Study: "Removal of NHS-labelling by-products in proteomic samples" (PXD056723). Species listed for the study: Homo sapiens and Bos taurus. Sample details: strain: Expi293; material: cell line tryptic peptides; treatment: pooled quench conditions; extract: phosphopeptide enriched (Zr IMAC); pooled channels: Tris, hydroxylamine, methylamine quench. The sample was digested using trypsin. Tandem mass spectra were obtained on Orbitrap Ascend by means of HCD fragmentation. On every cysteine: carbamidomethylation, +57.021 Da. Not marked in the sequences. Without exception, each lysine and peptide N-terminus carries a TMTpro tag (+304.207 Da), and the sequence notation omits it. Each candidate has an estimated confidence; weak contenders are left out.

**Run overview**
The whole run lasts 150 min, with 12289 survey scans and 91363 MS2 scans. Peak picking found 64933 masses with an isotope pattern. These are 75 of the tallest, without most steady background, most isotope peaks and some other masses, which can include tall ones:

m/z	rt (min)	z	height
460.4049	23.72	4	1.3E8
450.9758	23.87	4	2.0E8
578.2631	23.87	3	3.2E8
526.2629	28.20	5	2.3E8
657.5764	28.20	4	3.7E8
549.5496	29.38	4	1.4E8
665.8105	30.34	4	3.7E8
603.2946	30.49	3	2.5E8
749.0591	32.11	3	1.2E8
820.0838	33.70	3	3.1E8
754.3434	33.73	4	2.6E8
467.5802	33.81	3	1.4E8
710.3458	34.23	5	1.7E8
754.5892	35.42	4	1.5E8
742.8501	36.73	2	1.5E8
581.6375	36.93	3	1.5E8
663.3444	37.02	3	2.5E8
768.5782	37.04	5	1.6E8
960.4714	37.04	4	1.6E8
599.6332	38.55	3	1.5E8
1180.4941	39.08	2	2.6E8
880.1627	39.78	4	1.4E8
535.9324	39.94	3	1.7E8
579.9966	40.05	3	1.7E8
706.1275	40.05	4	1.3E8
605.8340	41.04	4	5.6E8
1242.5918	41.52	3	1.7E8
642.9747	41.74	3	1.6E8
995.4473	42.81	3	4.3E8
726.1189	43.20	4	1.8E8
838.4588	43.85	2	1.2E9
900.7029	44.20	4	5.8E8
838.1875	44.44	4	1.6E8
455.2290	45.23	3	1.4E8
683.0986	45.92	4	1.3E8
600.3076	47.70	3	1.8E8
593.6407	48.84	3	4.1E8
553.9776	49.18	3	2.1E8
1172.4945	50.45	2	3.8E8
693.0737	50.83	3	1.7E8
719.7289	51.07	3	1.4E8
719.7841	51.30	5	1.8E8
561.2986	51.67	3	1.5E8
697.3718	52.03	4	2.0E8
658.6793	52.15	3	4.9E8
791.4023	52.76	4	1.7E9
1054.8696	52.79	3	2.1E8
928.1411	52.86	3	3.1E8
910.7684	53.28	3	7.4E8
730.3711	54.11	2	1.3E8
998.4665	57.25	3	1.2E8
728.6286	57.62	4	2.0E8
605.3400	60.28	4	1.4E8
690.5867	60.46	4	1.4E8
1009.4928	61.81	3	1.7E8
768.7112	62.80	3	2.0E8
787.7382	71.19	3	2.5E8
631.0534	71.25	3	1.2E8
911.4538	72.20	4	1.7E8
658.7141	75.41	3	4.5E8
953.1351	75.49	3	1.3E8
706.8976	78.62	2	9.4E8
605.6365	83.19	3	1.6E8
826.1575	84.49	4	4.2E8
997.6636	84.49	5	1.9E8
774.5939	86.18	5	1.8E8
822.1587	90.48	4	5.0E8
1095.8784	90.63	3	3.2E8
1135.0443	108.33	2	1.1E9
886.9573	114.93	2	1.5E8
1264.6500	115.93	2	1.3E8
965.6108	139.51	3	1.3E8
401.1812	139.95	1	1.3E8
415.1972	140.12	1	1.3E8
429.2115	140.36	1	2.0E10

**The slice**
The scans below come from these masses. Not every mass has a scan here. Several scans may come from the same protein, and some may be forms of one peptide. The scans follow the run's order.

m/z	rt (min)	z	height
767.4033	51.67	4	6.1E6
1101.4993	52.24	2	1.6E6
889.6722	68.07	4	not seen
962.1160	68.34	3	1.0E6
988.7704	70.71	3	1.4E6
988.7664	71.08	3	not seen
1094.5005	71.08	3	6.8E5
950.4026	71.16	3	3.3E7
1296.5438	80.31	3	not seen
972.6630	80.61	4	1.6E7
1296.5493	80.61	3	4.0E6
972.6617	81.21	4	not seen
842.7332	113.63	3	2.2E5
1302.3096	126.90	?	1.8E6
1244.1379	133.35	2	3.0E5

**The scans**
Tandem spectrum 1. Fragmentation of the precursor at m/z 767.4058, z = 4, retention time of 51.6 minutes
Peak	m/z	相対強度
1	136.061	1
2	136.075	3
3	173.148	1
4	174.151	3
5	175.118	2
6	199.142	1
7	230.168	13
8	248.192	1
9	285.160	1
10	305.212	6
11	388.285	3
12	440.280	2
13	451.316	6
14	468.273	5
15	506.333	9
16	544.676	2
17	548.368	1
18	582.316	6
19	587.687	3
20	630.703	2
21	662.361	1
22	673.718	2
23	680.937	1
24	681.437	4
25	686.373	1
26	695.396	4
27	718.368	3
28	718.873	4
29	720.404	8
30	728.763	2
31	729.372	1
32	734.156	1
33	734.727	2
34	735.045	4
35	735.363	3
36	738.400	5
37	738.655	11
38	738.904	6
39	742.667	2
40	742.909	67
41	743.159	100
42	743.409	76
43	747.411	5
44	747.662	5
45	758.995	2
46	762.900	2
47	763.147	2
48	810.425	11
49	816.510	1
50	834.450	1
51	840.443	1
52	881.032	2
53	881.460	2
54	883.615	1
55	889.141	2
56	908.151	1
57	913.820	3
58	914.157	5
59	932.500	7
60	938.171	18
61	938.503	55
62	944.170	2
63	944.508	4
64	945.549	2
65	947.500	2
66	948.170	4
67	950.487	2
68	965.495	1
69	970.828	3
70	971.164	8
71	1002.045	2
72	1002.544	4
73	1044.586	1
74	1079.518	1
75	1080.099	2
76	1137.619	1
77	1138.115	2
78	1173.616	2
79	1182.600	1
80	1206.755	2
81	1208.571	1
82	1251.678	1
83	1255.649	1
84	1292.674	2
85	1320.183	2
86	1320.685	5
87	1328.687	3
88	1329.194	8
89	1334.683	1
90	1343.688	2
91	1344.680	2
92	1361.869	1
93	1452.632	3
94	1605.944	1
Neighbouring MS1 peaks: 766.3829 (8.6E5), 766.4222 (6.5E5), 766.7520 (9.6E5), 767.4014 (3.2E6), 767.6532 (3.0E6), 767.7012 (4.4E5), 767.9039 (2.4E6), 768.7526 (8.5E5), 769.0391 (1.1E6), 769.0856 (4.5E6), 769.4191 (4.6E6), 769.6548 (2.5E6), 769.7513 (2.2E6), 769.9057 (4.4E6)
Top hit: YNLDAS[+79.9663]EEEDSNKKK
Conf.: 99%
Source protein: Zinc finger Ran-binding domain-containing protein 2 (ZRANB2, O95218)
Peak annotations: 451.32 [y1] | 883.62 [y2] | 759.00 [y5++] | 506.33 [y5+++] | 816.51 [y6++] | 544.68 [y6+++] | 881.03 [y7++] | 587.69 [y7+++] | 945.55 [y8++] | 630.70 [y8+++] | 673.72 [y9+++] | 468.27 [b1] | 582.32 [b2] | 695.40 [b3] | 810.43 [b4] | 881.46 [b5] | 1044.59 [y10-H3PO4++] | 1080.10 [y11-H3PO4++] | 1137.62 [y12-H3PO4++] | 950.49 [b6-H3PO4] | 1079.52 [b7-H3PO4] | 1208.57 [b8-H3PO4] | 1452.63 [b10-H3PO4] | 440.28 [a1] | 742.91 [parent-H3PO4++++] | 762.90 [parent-H2O++++] | 763.15 [parent-NH3++++] | 136.08 [imm(Y)] | 305.21 [intact tag] | 743.16 [parent-H3PO4++++ M+1] | 743.41 [parent-H3PO4++++ M+2] | 1138.12 [y12-H3PO4++ M+1]

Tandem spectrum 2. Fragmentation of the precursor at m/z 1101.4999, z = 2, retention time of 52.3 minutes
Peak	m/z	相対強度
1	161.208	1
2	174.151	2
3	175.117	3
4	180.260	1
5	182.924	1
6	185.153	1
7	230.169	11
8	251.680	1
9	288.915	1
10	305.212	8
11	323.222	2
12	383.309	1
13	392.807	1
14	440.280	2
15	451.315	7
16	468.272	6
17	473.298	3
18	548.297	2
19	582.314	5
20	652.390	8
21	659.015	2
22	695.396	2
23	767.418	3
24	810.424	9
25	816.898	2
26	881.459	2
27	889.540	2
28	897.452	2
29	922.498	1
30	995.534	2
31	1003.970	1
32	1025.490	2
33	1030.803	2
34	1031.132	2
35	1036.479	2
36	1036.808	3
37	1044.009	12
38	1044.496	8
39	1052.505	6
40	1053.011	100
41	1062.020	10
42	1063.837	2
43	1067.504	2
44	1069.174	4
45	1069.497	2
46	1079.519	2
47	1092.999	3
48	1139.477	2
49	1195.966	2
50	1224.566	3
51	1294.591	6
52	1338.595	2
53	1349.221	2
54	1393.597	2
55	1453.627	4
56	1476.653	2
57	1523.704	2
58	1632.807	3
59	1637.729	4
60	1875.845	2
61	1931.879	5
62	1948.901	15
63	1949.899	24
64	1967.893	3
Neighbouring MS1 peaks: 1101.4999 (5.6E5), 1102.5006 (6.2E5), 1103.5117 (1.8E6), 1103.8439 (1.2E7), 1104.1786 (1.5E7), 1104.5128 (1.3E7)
Relative to scan 1, the neutral mass is about 864.61 Da lighter. The peaks in common include scan 1's b1, b2, b3, b4, b5 and y1.
Top hit: YNLDAS[+79.9663]EEEDSNK
Conf.: 99%
Source protein: Zinc finger Ran-binding domain-containing protein 2 (ZRANB2, O95218)
Peak annotations: 451.32 [y1] | 652.39 [y3] | 767.42 [y4] | 1025.49 [y6] | 468.27 [b1] | 582.31 [b2] | 695.40 [b3] | 810.42 [b4] | 881.46 [b5] | 1294.59 [y9-H3PO4] | 1079.52 [b7-H3PO4] | 440.28 [a1] | 1052.51 [parent-H3PO4++] | 305.21 [intact tag]

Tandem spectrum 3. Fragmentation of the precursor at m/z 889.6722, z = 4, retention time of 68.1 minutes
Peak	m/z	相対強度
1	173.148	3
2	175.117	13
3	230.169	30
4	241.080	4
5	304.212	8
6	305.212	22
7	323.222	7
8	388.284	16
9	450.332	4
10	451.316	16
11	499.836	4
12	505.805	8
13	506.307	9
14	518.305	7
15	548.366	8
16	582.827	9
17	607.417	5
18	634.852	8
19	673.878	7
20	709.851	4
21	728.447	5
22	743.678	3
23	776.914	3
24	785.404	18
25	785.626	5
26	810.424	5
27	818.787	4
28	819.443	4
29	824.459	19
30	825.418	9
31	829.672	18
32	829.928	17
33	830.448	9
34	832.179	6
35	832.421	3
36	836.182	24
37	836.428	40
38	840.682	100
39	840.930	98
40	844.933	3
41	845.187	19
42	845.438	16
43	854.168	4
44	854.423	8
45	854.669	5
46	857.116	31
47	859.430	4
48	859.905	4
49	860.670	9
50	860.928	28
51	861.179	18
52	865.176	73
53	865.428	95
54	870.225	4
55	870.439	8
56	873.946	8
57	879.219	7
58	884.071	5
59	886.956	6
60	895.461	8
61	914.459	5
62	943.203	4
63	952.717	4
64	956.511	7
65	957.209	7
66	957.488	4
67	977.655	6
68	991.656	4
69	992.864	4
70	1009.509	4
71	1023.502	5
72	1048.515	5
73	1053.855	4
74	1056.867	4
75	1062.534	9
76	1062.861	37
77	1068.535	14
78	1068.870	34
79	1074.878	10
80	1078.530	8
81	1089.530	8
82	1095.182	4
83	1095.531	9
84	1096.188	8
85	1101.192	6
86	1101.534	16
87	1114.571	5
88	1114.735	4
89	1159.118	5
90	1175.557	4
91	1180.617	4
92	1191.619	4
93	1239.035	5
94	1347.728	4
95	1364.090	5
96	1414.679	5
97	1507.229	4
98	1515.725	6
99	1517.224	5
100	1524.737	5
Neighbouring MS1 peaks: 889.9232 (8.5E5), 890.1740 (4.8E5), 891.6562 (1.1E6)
Top hit: TGKDSGNWDTS[+79.9663]GSELS[+79.9663]EGELEKR picked at isotope +1
Conf.: 35%
Alternative assignments: TGKDSGNWDT[+79.9663]SGSELS[+79.9663]EGELEKR picked at isotope +1 (10%); TGKDSGNWDTS[+79.9663]GS[+79.9663]ELSEGELEKR picked at isotope +1 (5%)
The peaks do not settle the modification site.
Source protein: Pre-mRNA-processing factor 40 homolog A (PRPF40A, O75400), if the peptide is right
Peak annotations for the leading candidate: 175.12 [y1] | 607.42 [y2] | 304.21 [y2++] | 518.31 [y6++] | 582.83 [y7++] | 505.81 [b4++] | 634.85 [b7++] | 785.40 [b9++] | 673.88 [y9-H3PO4++] | 810.42 [y12-H3PO4++] | 870.44 [b11-H3PO4++] | 305.21 [intact tag] | 506.31 [b4++ M+1]

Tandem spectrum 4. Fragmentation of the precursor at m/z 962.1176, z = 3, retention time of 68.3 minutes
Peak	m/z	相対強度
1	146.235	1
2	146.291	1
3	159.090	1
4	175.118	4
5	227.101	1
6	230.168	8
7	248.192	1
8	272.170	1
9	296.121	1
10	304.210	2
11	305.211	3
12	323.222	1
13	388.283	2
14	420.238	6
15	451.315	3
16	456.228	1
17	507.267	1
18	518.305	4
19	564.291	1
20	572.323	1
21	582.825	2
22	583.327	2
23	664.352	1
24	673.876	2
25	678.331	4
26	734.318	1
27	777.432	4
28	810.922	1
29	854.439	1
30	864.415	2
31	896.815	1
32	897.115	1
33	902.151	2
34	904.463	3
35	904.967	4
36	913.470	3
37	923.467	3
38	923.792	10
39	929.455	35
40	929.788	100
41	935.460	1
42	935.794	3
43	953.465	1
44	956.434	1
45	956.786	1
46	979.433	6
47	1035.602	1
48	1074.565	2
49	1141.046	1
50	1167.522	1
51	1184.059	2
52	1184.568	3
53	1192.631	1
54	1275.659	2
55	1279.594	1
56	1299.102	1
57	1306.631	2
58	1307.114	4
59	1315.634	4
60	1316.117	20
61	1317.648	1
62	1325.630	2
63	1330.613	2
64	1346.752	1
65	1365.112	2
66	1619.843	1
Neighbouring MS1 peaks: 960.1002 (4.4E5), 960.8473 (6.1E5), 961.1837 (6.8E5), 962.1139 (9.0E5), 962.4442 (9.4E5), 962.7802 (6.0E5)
Top hit: DSGNWDTSGSELS[+79.9663]EGELEKR
Conf.: 95%
Source protein: Pre-mRNA-processing factor 40 homolog A (PRPF40A, O75400)
Peak annotations: 175.12 [y1] | 304.21 [y2++] | 1035.60 [y6] | 518.31 [y6++] | 582.83 [y7++] | 420.24 [b1] | 507.27 [b2] | 564.29 [b3] | 678.33 [b4] | 864.42 [b5] | 979.43 [b6] | 1167.52 [b8] | 1346.75 [y9-H3PO4] | 673.88 [y9-H3PO4++] | 1619.84 [y12-H3PO4] | 904.46 [y14-H3PO4++] | 1184.06 [y19-H3PO4++] | 1306.63 [b19-H3PO4++] | 929.46 [parent-H3PO4+++] | 956.43 [parent-NH3+++] | 159.09 [imm(W)] | 305.21 [intact tag] | 583.33 [y7++ M+1] | 904.97 [y14-H3PO4++ M+1] | 929.79 [parent-H3PO4+++ M+1] | 1184.57 [y19-H3PO4++ M+1]

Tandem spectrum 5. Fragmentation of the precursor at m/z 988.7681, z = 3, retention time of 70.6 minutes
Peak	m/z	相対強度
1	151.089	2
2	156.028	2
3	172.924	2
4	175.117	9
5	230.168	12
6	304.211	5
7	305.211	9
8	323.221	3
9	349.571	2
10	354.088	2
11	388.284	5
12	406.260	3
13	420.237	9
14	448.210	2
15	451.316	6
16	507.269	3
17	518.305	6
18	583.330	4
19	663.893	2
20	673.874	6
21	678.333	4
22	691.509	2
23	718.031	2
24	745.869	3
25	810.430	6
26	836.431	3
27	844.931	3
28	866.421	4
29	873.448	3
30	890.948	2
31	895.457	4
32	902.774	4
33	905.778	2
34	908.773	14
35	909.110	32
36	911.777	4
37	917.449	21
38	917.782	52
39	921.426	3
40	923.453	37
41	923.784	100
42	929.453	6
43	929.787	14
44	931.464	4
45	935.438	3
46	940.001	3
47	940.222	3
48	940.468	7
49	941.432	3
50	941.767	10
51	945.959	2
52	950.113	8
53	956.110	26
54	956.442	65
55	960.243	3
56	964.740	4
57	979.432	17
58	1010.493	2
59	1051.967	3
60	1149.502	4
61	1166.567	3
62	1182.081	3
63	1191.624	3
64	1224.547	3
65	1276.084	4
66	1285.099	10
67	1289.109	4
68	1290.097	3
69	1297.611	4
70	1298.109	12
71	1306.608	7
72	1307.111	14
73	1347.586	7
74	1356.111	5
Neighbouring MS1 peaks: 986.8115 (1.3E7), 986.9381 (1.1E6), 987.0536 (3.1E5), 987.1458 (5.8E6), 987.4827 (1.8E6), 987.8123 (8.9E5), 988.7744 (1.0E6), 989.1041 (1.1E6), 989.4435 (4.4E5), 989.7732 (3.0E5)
Top hit: DSGNWDTS[+79.9663]GSELS[+79.9663]EGELEKR
Conf.: 50%
Alternative assignments: DSGNWDTSGS[+79.9663]ELS[+79.9663]EGELEKR (20%); DSGNWDT[+79.9663]SGSELS[+79.9663]EGELEKR (10%); DSGNWDTS[+79.9663]GS[+79.9663]ELSEGELEKR (10%)
The peaks do not settle the modification site.
Source protein: Pre-mRNA-processing factor 40 homolog A (PRPF40A, O75400)
Peak annotations for the leading candidate: 175.12 [y1] | 304.21 [y2++] | 518.31 [y6++] | 420.24 [b1] | 507.27 [b2] | 678.33 [b4] | 979.43 [b6] | 673.87 [y9-H3PO4++] | 810.43 [y12-H3PO4++] | 1149.50 [b8-H3PO4] | 956.11 [parent-H3PO4+++] | 305.21 [intact tag] | 956.44 [parent-H3PO4+++ M+1]

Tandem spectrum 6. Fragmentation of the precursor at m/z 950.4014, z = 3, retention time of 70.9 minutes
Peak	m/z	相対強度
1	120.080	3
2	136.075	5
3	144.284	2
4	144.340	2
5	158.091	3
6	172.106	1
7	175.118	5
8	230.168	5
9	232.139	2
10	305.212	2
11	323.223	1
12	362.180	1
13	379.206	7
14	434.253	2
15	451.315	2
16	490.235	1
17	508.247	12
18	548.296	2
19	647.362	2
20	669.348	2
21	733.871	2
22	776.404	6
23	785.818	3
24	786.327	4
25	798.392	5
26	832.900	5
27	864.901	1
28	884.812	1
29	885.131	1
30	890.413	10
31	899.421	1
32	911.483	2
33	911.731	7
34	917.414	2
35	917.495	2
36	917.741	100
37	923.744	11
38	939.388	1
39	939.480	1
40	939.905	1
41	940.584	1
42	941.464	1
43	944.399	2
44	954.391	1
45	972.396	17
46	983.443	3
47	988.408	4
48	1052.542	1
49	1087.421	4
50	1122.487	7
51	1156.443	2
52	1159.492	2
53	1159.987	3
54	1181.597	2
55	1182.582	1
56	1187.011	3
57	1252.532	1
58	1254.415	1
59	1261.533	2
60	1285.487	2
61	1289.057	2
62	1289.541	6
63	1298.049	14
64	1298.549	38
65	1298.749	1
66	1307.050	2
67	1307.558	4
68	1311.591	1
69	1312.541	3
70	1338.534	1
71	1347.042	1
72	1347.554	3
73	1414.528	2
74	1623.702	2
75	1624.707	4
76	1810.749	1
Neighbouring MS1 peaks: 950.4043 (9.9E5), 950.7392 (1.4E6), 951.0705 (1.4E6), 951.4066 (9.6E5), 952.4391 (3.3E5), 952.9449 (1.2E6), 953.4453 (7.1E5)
Top hit: ENVEYIEREES[+79.9663]DGEYDEFGR
Conf.: 99%
Source protein: Zinc finger Ran-binding domain-containing protein 2 (ZRANB2, O95218)
Peak annotations: 175.12 [y1] | 232.14 [y2] | 379.21 [y3] | 508.25 [y4] | 786.33 [y6] | 972.40 [y8] | 1087.42 [y9] | 1254.42 [y10] | 434.25 [b1] | 548.30 [b2] | 647.36 [b3] | 776.40 [b4] | 1052.54 [b6] | 1181.60 [b7] | 669.35 [b8++] | 733.87 [b9++] | 798.39 [b10++] | 158.09 [y1-NH3] | 362.18 [y3-NH3] | 490.24 [y4-H2O] | 954.39 [y8-H2O] | 1156.44 [y10-H3PO4] | 1285.49 [y11-H3PO4] | 1414.53 [y12-H3PO4] | 785.82 [y13-H3PO4++] | 988.41 [y16-H3PO4++] | 1159.49 [y19-H3PO4++] | 832.90 [b11-H3PO4++] | 890.41 [b12-H3PO4++] | 983.44 [b14-H3PO4++] | 1122.49 [b16-H3PO4++] | 1187.01 [b17-H3PO4++] | 1289.06 [b19-H3PO4++] | 917.74 [parent-H3PO4+++] | 944.40 [parent-H2O+++] | 120.08 [imm(F)] | 136.08 [imm(Y)] | 305.21 [intact tag] | 1159.99 [y19-H3PO4++ M+1]

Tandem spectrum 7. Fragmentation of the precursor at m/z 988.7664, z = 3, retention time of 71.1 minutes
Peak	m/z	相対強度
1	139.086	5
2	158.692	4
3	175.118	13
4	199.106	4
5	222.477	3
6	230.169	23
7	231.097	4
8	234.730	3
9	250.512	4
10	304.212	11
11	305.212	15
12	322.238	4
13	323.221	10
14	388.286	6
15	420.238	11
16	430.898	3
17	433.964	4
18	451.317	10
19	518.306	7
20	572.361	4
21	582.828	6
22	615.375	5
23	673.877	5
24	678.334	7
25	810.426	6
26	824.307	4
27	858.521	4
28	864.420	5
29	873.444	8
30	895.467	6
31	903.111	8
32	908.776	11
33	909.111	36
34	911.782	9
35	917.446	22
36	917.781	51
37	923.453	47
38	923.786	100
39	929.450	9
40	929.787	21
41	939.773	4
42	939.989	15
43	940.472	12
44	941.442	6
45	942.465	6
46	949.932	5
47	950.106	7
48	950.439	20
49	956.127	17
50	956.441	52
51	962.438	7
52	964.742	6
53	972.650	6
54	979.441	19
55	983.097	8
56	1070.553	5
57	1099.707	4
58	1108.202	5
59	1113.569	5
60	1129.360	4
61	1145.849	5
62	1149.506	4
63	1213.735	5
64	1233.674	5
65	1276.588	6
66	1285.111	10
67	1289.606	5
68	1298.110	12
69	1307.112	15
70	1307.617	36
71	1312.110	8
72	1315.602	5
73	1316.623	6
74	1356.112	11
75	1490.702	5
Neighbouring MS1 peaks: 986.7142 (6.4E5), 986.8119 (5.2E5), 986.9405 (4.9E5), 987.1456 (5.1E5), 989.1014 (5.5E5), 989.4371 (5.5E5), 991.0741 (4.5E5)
Relative to scan 4, this peptide measures about 79.95 Da heavier. Shared peaks include scan 4's b1, b4, b6, y1, y2++, y6++ and y7++.
Top hit: DSGNWDTS[+79.9663]GSELS[+79.9663]EGELEKR
Conf.: 55%
Alternative assignments: DSGNWDT[+79.9663]SGSELS[+79.9663]EGELEKR (25%); DSGNWDTSGS[+79.9663]ELS[+79.9663]EGELEKR (5%)
The peaks do not settle the modification site.
Source protein: Pre-mRNA-processing factor 40 homolog A (PRPF40A, O75400)
Peak annotations for the leading candidate: 175.12 [y1] | 304.21 [y2++] | 518.31 [y6++] | 582.83 [y7++] | 420.24 [b1] | 678.33 [b4] | 979.44 [b6] | 1233.67 [y8-H3PO4] | 673.88 [y9-H3PO4++] | 810.43 [y12-H3PO4++] | 1149.51 [b8-H3PO4] | 983.10 [parent-NH3+++] | 305.21 [intact tag]

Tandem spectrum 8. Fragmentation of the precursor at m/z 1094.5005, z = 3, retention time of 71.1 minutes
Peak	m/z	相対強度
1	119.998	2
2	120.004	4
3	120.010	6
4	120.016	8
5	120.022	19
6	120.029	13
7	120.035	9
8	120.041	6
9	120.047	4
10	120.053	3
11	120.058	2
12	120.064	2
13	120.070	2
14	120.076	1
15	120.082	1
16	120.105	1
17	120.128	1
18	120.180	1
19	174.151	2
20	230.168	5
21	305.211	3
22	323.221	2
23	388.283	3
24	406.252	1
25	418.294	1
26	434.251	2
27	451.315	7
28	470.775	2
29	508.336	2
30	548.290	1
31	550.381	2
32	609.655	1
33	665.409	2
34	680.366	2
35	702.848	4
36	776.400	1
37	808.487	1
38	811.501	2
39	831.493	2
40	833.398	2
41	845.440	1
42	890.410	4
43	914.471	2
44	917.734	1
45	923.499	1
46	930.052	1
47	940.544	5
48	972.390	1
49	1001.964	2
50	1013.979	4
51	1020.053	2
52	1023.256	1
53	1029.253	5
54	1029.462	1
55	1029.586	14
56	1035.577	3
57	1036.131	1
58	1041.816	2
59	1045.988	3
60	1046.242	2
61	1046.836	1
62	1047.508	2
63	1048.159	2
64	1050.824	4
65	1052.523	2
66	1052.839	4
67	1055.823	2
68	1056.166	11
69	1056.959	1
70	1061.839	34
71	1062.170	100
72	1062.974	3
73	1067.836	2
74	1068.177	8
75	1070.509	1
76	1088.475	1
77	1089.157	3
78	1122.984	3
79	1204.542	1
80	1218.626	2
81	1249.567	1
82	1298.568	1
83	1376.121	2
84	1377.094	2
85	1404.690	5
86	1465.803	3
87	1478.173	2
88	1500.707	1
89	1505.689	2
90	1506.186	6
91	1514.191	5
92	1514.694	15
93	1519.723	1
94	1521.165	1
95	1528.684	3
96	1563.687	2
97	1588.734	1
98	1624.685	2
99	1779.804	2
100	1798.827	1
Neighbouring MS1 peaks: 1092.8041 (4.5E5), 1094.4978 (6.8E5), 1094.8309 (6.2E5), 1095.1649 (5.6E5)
Compared with scan 6, the neutral mass is about 432.30 Da heavier. The peaks in common include scan 6's b1, b2 and b4. Shifted by that mass: scan 6's y3 to 811.50 (y4 here), y4 to 940.54 (y5 here), y6 to 1218.63 (y7 here), y8 to 1404.69 (y9 here), y9 to 1519.72 (y10 here).
Top hit: ENVEYIEREES[+79.9663]DGEYDEFGRK
Conf.: 98%
Source protein: Zinc finger Ran-binding domain-containing protein 2 (ZRANB2, O95218)
Peak annotations: 451.32 [y1] | 811.50 [y4] | 406.25 [y4++] | 940.54 [y5] | 470.78 [y5++] | 1218.63 [y7] | 1404.69 [y9] | 702.85 [y9++] | 1519.72 [y10] | 434.25 [b1] | 548.29 [b2] | 776.40 [b4] | 1588.73 [y11-H3PO4] | 1001.96 [y14-H3PO4++] | 1204.54 [y17-H3PO4++] | 1779.80 [b12-H3PO4] | 890.41 [b12-H3PO4++] | 1061.84 [parent-H3PO4+++] | 120.08 [imm(F)] | 305.21 [intact tag] | 1062.17 [parent-H3PO4+++ M+1]

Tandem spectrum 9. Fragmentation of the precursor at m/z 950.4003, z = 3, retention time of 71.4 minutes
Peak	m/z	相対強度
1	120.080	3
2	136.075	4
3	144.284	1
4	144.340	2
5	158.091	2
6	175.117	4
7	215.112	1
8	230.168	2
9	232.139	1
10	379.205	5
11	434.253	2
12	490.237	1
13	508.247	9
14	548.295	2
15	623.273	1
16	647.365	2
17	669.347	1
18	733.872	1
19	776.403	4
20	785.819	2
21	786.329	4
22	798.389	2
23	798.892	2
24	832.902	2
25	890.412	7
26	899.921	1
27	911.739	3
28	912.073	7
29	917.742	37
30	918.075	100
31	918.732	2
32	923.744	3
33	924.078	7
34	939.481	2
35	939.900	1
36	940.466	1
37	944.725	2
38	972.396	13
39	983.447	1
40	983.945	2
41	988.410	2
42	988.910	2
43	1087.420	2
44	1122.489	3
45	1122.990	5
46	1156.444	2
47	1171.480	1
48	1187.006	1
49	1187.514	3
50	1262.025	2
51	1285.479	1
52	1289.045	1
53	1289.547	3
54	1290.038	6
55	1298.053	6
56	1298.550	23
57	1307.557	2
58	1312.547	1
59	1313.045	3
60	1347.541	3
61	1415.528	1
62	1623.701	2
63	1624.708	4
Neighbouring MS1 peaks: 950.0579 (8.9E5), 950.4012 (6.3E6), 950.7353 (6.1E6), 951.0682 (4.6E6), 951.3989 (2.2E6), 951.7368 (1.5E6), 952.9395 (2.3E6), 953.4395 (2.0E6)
The same precursor as scan 6 and at about the same time. Shared peaks include scan 6's b10++, y1, y2, y3, y4, y6, y8 and y9.
Top hit: ENVEYIEREES[+79.9663]DGEYDEFGR
Conf.: 99%
Source protein: Zinc finger Ran-binding domain-containing protein 2 (ZRANB2, O95218)
Peak annotations: 175.12 [y1] | 232.14 [y2] | 379.21 [y3] | 508.25 [y4] | 623.27 [y5] | 786.33 [y6] | 972.40 [y8] | 1087.42 [y9] | 434.25 [b1] | 548.30 [b2] | 647.37 [b3] | 776.40 [b4] | 669.35 [b8++] | 733.87 [b9++] | 798.39 [b10++] | 1171.48 [b16++] | 158.09 [y1-NH3] | 215.11 [y2-NH3] | 490.24 [y4-H2O] | 1156.44 [y10-H3PO4] | 1285.48 [y11-H3PO4] | 785.82 [y13-H3PO4++] | 988.41 [y16-H3PO4++] | 832.90 [b11-H3PO4++] | 890.41 [b12-H3PO4++] | 983.45 [b14-H3PO4++] | 1122.49 [b16-H3PO4++] | 1187.01 [b17-H3PO4++] | 1289.05 [b19-H3PO4++] | 917.74 [parent-H3PO4+++] | 944.73 [parent-NH3+++] | 120.08 [imm(F)] | 136.08 [imm(Y)] | 798.89 [b10++ M+1] | 918.08 [parent-H3PO4+++ M+1] | 983.95 [b14-H3PO4++ M+1] | 988.91 [y16-H3PO4++ M+1] | 1122.99 [b16-H3PO4++ M+1] | 1187.51 [b17-H3PO4++ M+1] | 1289.55 [b19-H3PO4++ M+1] | 1290.04 [b19-H3PO4++ M+2]

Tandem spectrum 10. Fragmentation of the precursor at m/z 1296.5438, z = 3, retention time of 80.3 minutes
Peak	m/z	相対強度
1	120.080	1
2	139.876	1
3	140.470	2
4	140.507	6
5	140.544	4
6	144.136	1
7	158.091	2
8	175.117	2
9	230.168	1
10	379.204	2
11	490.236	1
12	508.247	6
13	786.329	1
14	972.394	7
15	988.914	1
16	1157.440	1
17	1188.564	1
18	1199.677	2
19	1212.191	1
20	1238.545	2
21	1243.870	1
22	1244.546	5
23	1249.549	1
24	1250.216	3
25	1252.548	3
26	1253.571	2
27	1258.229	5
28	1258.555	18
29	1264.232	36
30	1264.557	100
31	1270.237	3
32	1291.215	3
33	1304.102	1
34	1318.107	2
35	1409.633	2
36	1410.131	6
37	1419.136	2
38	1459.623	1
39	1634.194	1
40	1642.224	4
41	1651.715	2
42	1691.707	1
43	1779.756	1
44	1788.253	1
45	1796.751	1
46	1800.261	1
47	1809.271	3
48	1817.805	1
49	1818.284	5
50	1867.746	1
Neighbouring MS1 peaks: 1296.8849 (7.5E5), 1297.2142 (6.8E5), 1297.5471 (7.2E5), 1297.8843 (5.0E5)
Compared with scan 6, the neutral mass is about 1038.43 Da heavier. Shared peaks include scan 6's y1, y3, y4, y6 and y8. Moved by the same mass, divided by the ion's charge: that scan's b8++ to 1188.56 (b18++ here).
Top hit: TGYGGGFNERENVEYIEREES[+79.9663]DGEYDEFGR
Conf.: 50%
Alternative assignments: T[+79.9663]GYGGGFNERENVEYIEREESDGEYDEFGR (5%)
The peaks do not settle the modification site.
Source protein: Zinc finger Ran-binding domain-containing protein 2 (ZRANB2, O95218), if the peptide is right
Peak annotations for the leading candidate: 175.12 [y1] | 379.20 [y3] | 508.25 [y4] | 786.33 [y6] | 972.39 [y8] | 1188.56 [b18++] | 158.09 [y1-NH3] | 490.24 [y4-H2O] | 1409.63 [b22-H3PO4++] | 1779.76 [b28-H3PO4++] | 120.08 [imm(F)]

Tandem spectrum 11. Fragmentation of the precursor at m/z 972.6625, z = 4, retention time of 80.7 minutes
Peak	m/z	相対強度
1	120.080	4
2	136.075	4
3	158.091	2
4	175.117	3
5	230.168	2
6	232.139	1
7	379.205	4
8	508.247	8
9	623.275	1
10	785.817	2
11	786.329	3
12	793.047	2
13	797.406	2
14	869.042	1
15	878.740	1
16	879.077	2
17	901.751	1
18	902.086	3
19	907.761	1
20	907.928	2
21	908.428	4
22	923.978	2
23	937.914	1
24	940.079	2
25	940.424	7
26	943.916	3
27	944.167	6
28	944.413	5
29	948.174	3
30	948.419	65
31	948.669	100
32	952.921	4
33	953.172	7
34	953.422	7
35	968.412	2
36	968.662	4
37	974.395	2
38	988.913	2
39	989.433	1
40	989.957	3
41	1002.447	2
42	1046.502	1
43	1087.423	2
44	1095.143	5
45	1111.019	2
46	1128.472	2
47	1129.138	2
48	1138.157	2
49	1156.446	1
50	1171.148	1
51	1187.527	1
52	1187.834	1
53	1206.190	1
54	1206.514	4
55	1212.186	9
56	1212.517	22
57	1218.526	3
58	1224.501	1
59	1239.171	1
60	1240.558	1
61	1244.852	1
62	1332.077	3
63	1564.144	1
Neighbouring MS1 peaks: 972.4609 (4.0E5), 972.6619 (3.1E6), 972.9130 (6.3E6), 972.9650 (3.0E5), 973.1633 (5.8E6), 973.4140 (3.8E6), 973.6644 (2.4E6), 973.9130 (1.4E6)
Compared with scan 6, this peptide measures about 1038.44 Da heavier. The peaks in common include that scan's y1, y2, y3, y4, y6 and y9.
Top hit: TGYGGGFNERENVEYIEREES[+79.9663]DGEYDEFGR
Conf.: 85%
Source protein: Zinc finger Ran-binding domain-containing protein 2 (ZRANB2, O95218)
Peak annotations: 175.12 [y1] | 232.14 [y2] | 379.21 [y3] | 508.25 [y4] | 623.28 [y5] | 786.33 [y6] | 1087.42 [y9] | 797.41 [b6] | 907.93 [b14++] | 878.74 [b20+++] | 158.09 [y1-NH3] | 1156.45 [y10-H3PO4] | 785.82 [y13-H3PO4++] | 948.17 [parent-H3PO4++++] | 968.41 [parent-NH3++++] | 120.08 [imm(F)] | 136.08 [imm(Y)] | 879.08 [b20+++ M+1] | 908.43 [b14++ M+1] | 968.66 [parent-NH3++++ M+1]

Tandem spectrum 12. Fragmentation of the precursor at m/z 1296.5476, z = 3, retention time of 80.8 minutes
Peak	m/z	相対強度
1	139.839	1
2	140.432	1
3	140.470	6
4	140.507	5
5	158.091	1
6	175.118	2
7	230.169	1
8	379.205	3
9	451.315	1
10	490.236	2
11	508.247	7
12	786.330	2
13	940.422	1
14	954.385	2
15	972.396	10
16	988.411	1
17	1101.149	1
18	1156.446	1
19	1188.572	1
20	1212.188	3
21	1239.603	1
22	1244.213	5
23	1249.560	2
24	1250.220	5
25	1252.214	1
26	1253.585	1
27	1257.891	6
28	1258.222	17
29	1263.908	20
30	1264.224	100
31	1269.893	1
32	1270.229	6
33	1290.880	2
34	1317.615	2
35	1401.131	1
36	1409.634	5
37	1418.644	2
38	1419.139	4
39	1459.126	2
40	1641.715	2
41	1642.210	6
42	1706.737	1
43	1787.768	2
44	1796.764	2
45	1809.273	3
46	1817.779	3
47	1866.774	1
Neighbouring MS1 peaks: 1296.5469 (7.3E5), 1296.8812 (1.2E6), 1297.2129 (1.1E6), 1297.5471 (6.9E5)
Same neutral mass as scan 11, in a different charge state and at about the same time. The peaks in common include scan 11's y1, y3, y4 and y6.
Top hit: TGYGGGFNERENVEYIEREES[+79.9663]DGEYDEFGR
Conf.: 90%
Source protein: Zinc finger Ran-binding domain-containing protein 2 (ZRANB2, O95218)
Peak annotations: 175.12 [y1] | 379.21 [y3] | 508.25 [y4] | 786.33 [y6] | 972.40 [y8] | 1188.57 [b18++] | 1317.62 [b20++] | 158.09 [y1-NH3] | 490.24 [y4-H2O] | 954.39 [y8-H2O] | 1156.45 [y10-H3PO4] | 988.41 [y16-H3PO4++] | 1409.63 [b22-H3PO4++] | 1641.72 [b26-H3PO4++] | 1290.88 [parent-NH3+++] | 1642.21 [b26-H3PO4++ M+1]

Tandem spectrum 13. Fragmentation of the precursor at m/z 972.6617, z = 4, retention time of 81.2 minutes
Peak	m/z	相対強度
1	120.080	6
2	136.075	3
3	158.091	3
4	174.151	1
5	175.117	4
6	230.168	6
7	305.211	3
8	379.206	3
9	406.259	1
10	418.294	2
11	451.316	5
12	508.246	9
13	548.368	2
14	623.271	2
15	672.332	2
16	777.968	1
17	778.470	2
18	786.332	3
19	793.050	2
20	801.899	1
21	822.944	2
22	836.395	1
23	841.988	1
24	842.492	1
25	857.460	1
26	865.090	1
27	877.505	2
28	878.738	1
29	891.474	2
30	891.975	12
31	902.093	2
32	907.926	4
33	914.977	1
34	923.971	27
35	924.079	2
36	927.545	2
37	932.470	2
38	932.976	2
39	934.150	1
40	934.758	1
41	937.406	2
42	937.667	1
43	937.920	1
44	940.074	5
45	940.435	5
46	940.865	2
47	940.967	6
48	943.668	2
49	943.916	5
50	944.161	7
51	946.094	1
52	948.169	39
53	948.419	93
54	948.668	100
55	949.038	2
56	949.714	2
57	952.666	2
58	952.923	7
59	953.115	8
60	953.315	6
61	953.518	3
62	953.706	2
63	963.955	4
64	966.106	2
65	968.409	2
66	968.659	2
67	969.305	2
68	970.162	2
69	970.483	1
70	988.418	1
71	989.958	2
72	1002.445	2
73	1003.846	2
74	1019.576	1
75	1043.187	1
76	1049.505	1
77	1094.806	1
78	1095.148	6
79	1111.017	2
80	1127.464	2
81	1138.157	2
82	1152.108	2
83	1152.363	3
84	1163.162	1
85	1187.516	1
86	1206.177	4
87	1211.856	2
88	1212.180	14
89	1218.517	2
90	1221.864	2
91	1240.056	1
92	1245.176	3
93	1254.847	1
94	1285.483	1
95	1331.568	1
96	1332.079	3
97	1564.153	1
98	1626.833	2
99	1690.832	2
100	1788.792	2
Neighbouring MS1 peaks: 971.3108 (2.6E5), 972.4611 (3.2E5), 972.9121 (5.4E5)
The same precursor as scan 11 and at about the same time. Shared peaks include scan 11's b14++, b20+++, y1, y3, y4, y5 and y6.
Top hit: TGYGGGFNERENVEYIEREES[+79.9663]DGEYDEFGR
Conf.: 80%
Alternative assignments: TGYGGGFNERENVEY[+79.9663]IEREESDGEYDEFGR (10%)
The peaks do not settle the modification site.
Source protein: Zinc finger Ran-binding domain-containing protein 2 (ZRANB2, O95218)
Peak annotations for the leading candidate: 175.12 [y1] | 379.21 [y3] | 508.25 [y4] | 623.27 [y5] | 786.33 [y6] | 406.26 [b1] | 672.33 [b10++] | 907.93 [b14++] | 878.74 [b20+++] | 1127.46 [b26+++] | 158.09 [y1-NH3] | 1285.48 [y11-H3PO4] | 988.42 [y16-H3PO4++] | 948.17 [parent-H3PO4++++] | 968.41 [parent-NH3++++] | 120.08 [imm(F)] | 136.08 [imm(Y)] | 305.21 [intact tag] | 948.42 [parent-H3PO4++++ M+1] | 948.67 [parent-H3PO4++++ M+2] | 968.66 [parent-NH3++++ M+1]

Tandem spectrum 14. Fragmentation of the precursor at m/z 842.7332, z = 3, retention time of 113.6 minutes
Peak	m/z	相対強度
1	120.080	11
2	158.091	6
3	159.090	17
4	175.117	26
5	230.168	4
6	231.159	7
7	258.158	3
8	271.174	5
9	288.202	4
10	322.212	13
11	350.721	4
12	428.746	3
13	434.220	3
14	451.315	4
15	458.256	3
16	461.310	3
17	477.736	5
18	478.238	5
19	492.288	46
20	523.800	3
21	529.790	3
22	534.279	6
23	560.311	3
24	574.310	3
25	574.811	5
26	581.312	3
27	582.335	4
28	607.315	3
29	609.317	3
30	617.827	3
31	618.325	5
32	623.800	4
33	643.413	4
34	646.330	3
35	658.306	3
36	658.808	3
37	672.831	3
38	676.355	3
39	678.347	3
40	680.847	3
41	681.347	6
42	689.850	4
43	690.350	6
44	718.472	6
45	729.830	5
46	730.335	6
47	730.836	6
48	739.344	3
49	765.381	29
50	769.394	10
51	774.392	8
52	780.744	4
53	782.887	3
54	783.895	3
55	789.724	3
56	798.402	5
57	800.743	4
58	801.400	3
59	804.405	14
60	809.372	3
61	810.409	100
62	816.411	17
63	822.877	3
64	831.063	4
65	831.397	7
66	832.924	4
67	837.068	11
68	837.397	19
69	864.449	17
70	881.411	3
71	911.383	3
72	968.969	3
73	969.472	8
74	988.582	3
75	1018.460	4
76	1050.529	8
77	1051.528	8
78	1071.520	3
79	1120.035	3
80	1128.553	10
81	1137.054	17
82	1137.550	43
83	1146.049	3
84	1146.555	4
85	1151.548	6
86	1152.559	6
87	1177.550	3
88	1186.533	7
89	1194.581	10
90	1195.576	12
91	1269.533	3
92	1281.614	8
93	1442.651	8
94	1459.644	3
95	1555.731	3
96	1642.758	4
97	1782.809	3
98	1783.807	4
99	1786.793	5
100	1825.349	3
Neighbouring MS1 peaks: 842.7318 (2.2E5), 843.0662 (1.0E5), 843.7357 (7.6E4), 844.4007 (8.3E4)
Top hit: RLS[+79.9663]GSSLCSGSWVSADGFLR
Conf.: 98%
Source protein: Pre-mRNA-processing factor 40 homolog A (PRPF40A, O75400)
Peak annotations: 175.12 [y1] | 288.20 [y2] | 492.29 [y4] | 607.32 [y5] | 678.35 [y6] | 765.38 [y7] | 864.45 [y8] | 1050.53 [y9] | 1137.55 [y10] | 1194.58 [y11] | 1281.61 [y12] | 461.31 [b1] | 231.16 [b1++] | 798.40 [b4] | 881.41 [b13++] | 158.09 [y1-NH3] | 271.17 [y2-NH3] | 1177.55 [y11-NH3] | 643.41 [b3-H3PO4] | 322.21 [b3-H3PO4++] | 350.72 [b4-H3PO4++] | 434.22 [b5-H2O++] | 477.74 [b6-H2O++] | 534.28 [b7-H2O++] | 574.31 [b8-H3PO4++] | 617.83 [b9-H3PO4++] | 658.31 [b9-NH3++] | 646.33 [b10-H3PO4++] | 1459.64 [b11-NH3] | 689.85 [b11-H3PO4++] | 729.83 [b11-H2O++] | 782.89 [b12-H3PO4++] | 822.88 [b12-H2O++] | 968.97 [b16-H3PO4++] | 837.07 [parent-NH3+++] | 120.08 [imm(F)] | 159.09 [imm(W)] | 478.24 [b6-H2O++ M+1] | 618.33 [b9-H3PO4++ M+1] | 658.81 [b9-NH3++ M+1] | 690.35 [b11-H3PO4++ M+1] | 730.34 [b11-H2O++ M+1] | 730.84 [b11-H2O++ M+2] | 837.40 [parent-NH3+++ M+1] | 1051.53 [y9 M+1] | 1195.58 [y11 M+1]

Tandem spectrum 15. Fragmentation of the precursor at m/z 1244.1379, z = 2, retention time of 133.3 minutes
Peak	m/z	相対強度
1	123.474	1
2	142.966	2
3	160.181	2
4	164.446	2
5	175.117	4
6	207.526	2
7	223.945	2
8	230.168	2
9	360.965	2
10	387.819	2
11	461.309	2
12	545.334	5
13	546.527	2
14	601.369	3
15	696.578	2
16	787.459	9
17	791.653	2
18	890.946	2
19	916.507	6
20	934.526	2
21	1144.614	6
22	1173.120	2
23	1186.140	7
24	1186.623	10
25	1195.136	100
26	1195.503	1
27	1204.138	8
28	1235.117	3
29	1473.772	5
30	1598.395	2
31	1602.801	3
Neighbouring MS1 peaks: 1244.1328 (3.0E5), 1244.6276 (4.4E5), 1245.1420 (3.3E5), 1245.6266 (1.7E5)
Top hit: RAS[+79.9663]LSDLTDLEDIEGLTVR
Conf.: 65%
Alternative assignments: RASLS[+79.9663]DLTDLEDIEGLTVR (20%)
The peaks do not settle the modification site.
Source protein: E3 ubiquitin-protein ligase rififylin (RFFL, Q8WZ73)
Peak annotations for the leading candidate: 175.12 [y1] | 545.33 [y5] | 787.46 [y7] | 1144.61 [y10] | 1473.77 [y13] | 461.31 [b1] | 601.37 [b3-H3PO4] | 916.51 [b6-H3PO4] | 1602.80 [b12-H3PO4] | 1195.14 [parent-H3PO4++] | 1235.12 [parent-H2O++]

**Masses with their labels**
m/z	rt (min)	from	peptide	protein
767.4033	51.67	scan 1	YNLDAS[+79.9663]EEEDSNKKK	ZRANB2
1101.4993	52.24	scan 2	YNLDAS[+79.9663]EEEDSNK	ZRANB2
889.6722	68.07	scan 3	TGKDSGNWDTS[+79.9663]GSELS[+79.9663]EGELEKR picked at isotope +1 (only a guess)	PRPF40A, if the peptide is right
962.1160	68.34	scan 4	DSGNWDTSGSELS[+79.9663]EGELEKR	PRPF40A
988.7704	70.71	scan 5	DSGNWDTS[+79.9663]GSELS[+79.9663]EGELEKR (site uncertain)	PRPF40A
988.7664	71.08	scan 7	DSGNWDTS[+79.9663]GSELS[+79.9663]EGELEKR (site uncertain)	PRPF40A
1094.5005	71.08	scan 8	ENVEYIEREES[+79.9663]DGEYDEFGRK	ZRANB2
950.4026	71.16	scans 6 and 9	ENVEYIEREES[+79.9663]DGEYDEFGR	ZRANB2
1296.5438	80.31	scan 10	TGYGGGFNERENVEYIEREES[+79.9663]DGEYDEFGR (uncertain)	ZRANB2, if the peptide is right
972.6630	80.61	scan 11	TGYGGGFNERENVEYIEREES[+79.9663]DGEYDEFGR	ZRANB2
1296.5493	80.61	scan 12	TGYGGGFNERENVEYIEREES[+79.9663]DGEYDEFGR	ZRANB2
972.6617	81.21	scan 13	TGYGGGFNERENVEYIEREES[+79.9663]DGEYDEFGR (site uncertain)	ZRANB2
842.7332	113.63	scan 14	RLS[+79.9663]GSSLCSGSWVSADGFLR	PRPF40A
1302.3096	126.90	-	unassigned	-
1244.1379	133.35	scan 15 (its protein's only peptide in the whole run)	RAS[+79.9663]LSDLTDLEDIEGLTVR (site uncertain)	RFFL (rests on one peptide)

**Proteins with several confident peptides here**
- Scans 1, 2, 6, 8, 9, 11, 12 and 13: 5 peptides of Zinc finger Ran-binding domain-containing protein 2 (ZRANB2, O95218). These scans cover residues 100-130 and 183-197 of its 330 residues. Scan 10 may belong here too.
- Scans 4, 5, 7 and 14: 2 peptides of Pre-mRNA-processing factor 40 homolog A (PRPF40A, O75400). These scans cover residues 32-51 and 926-945 of its 957 residues. Scan 3 may belong here too.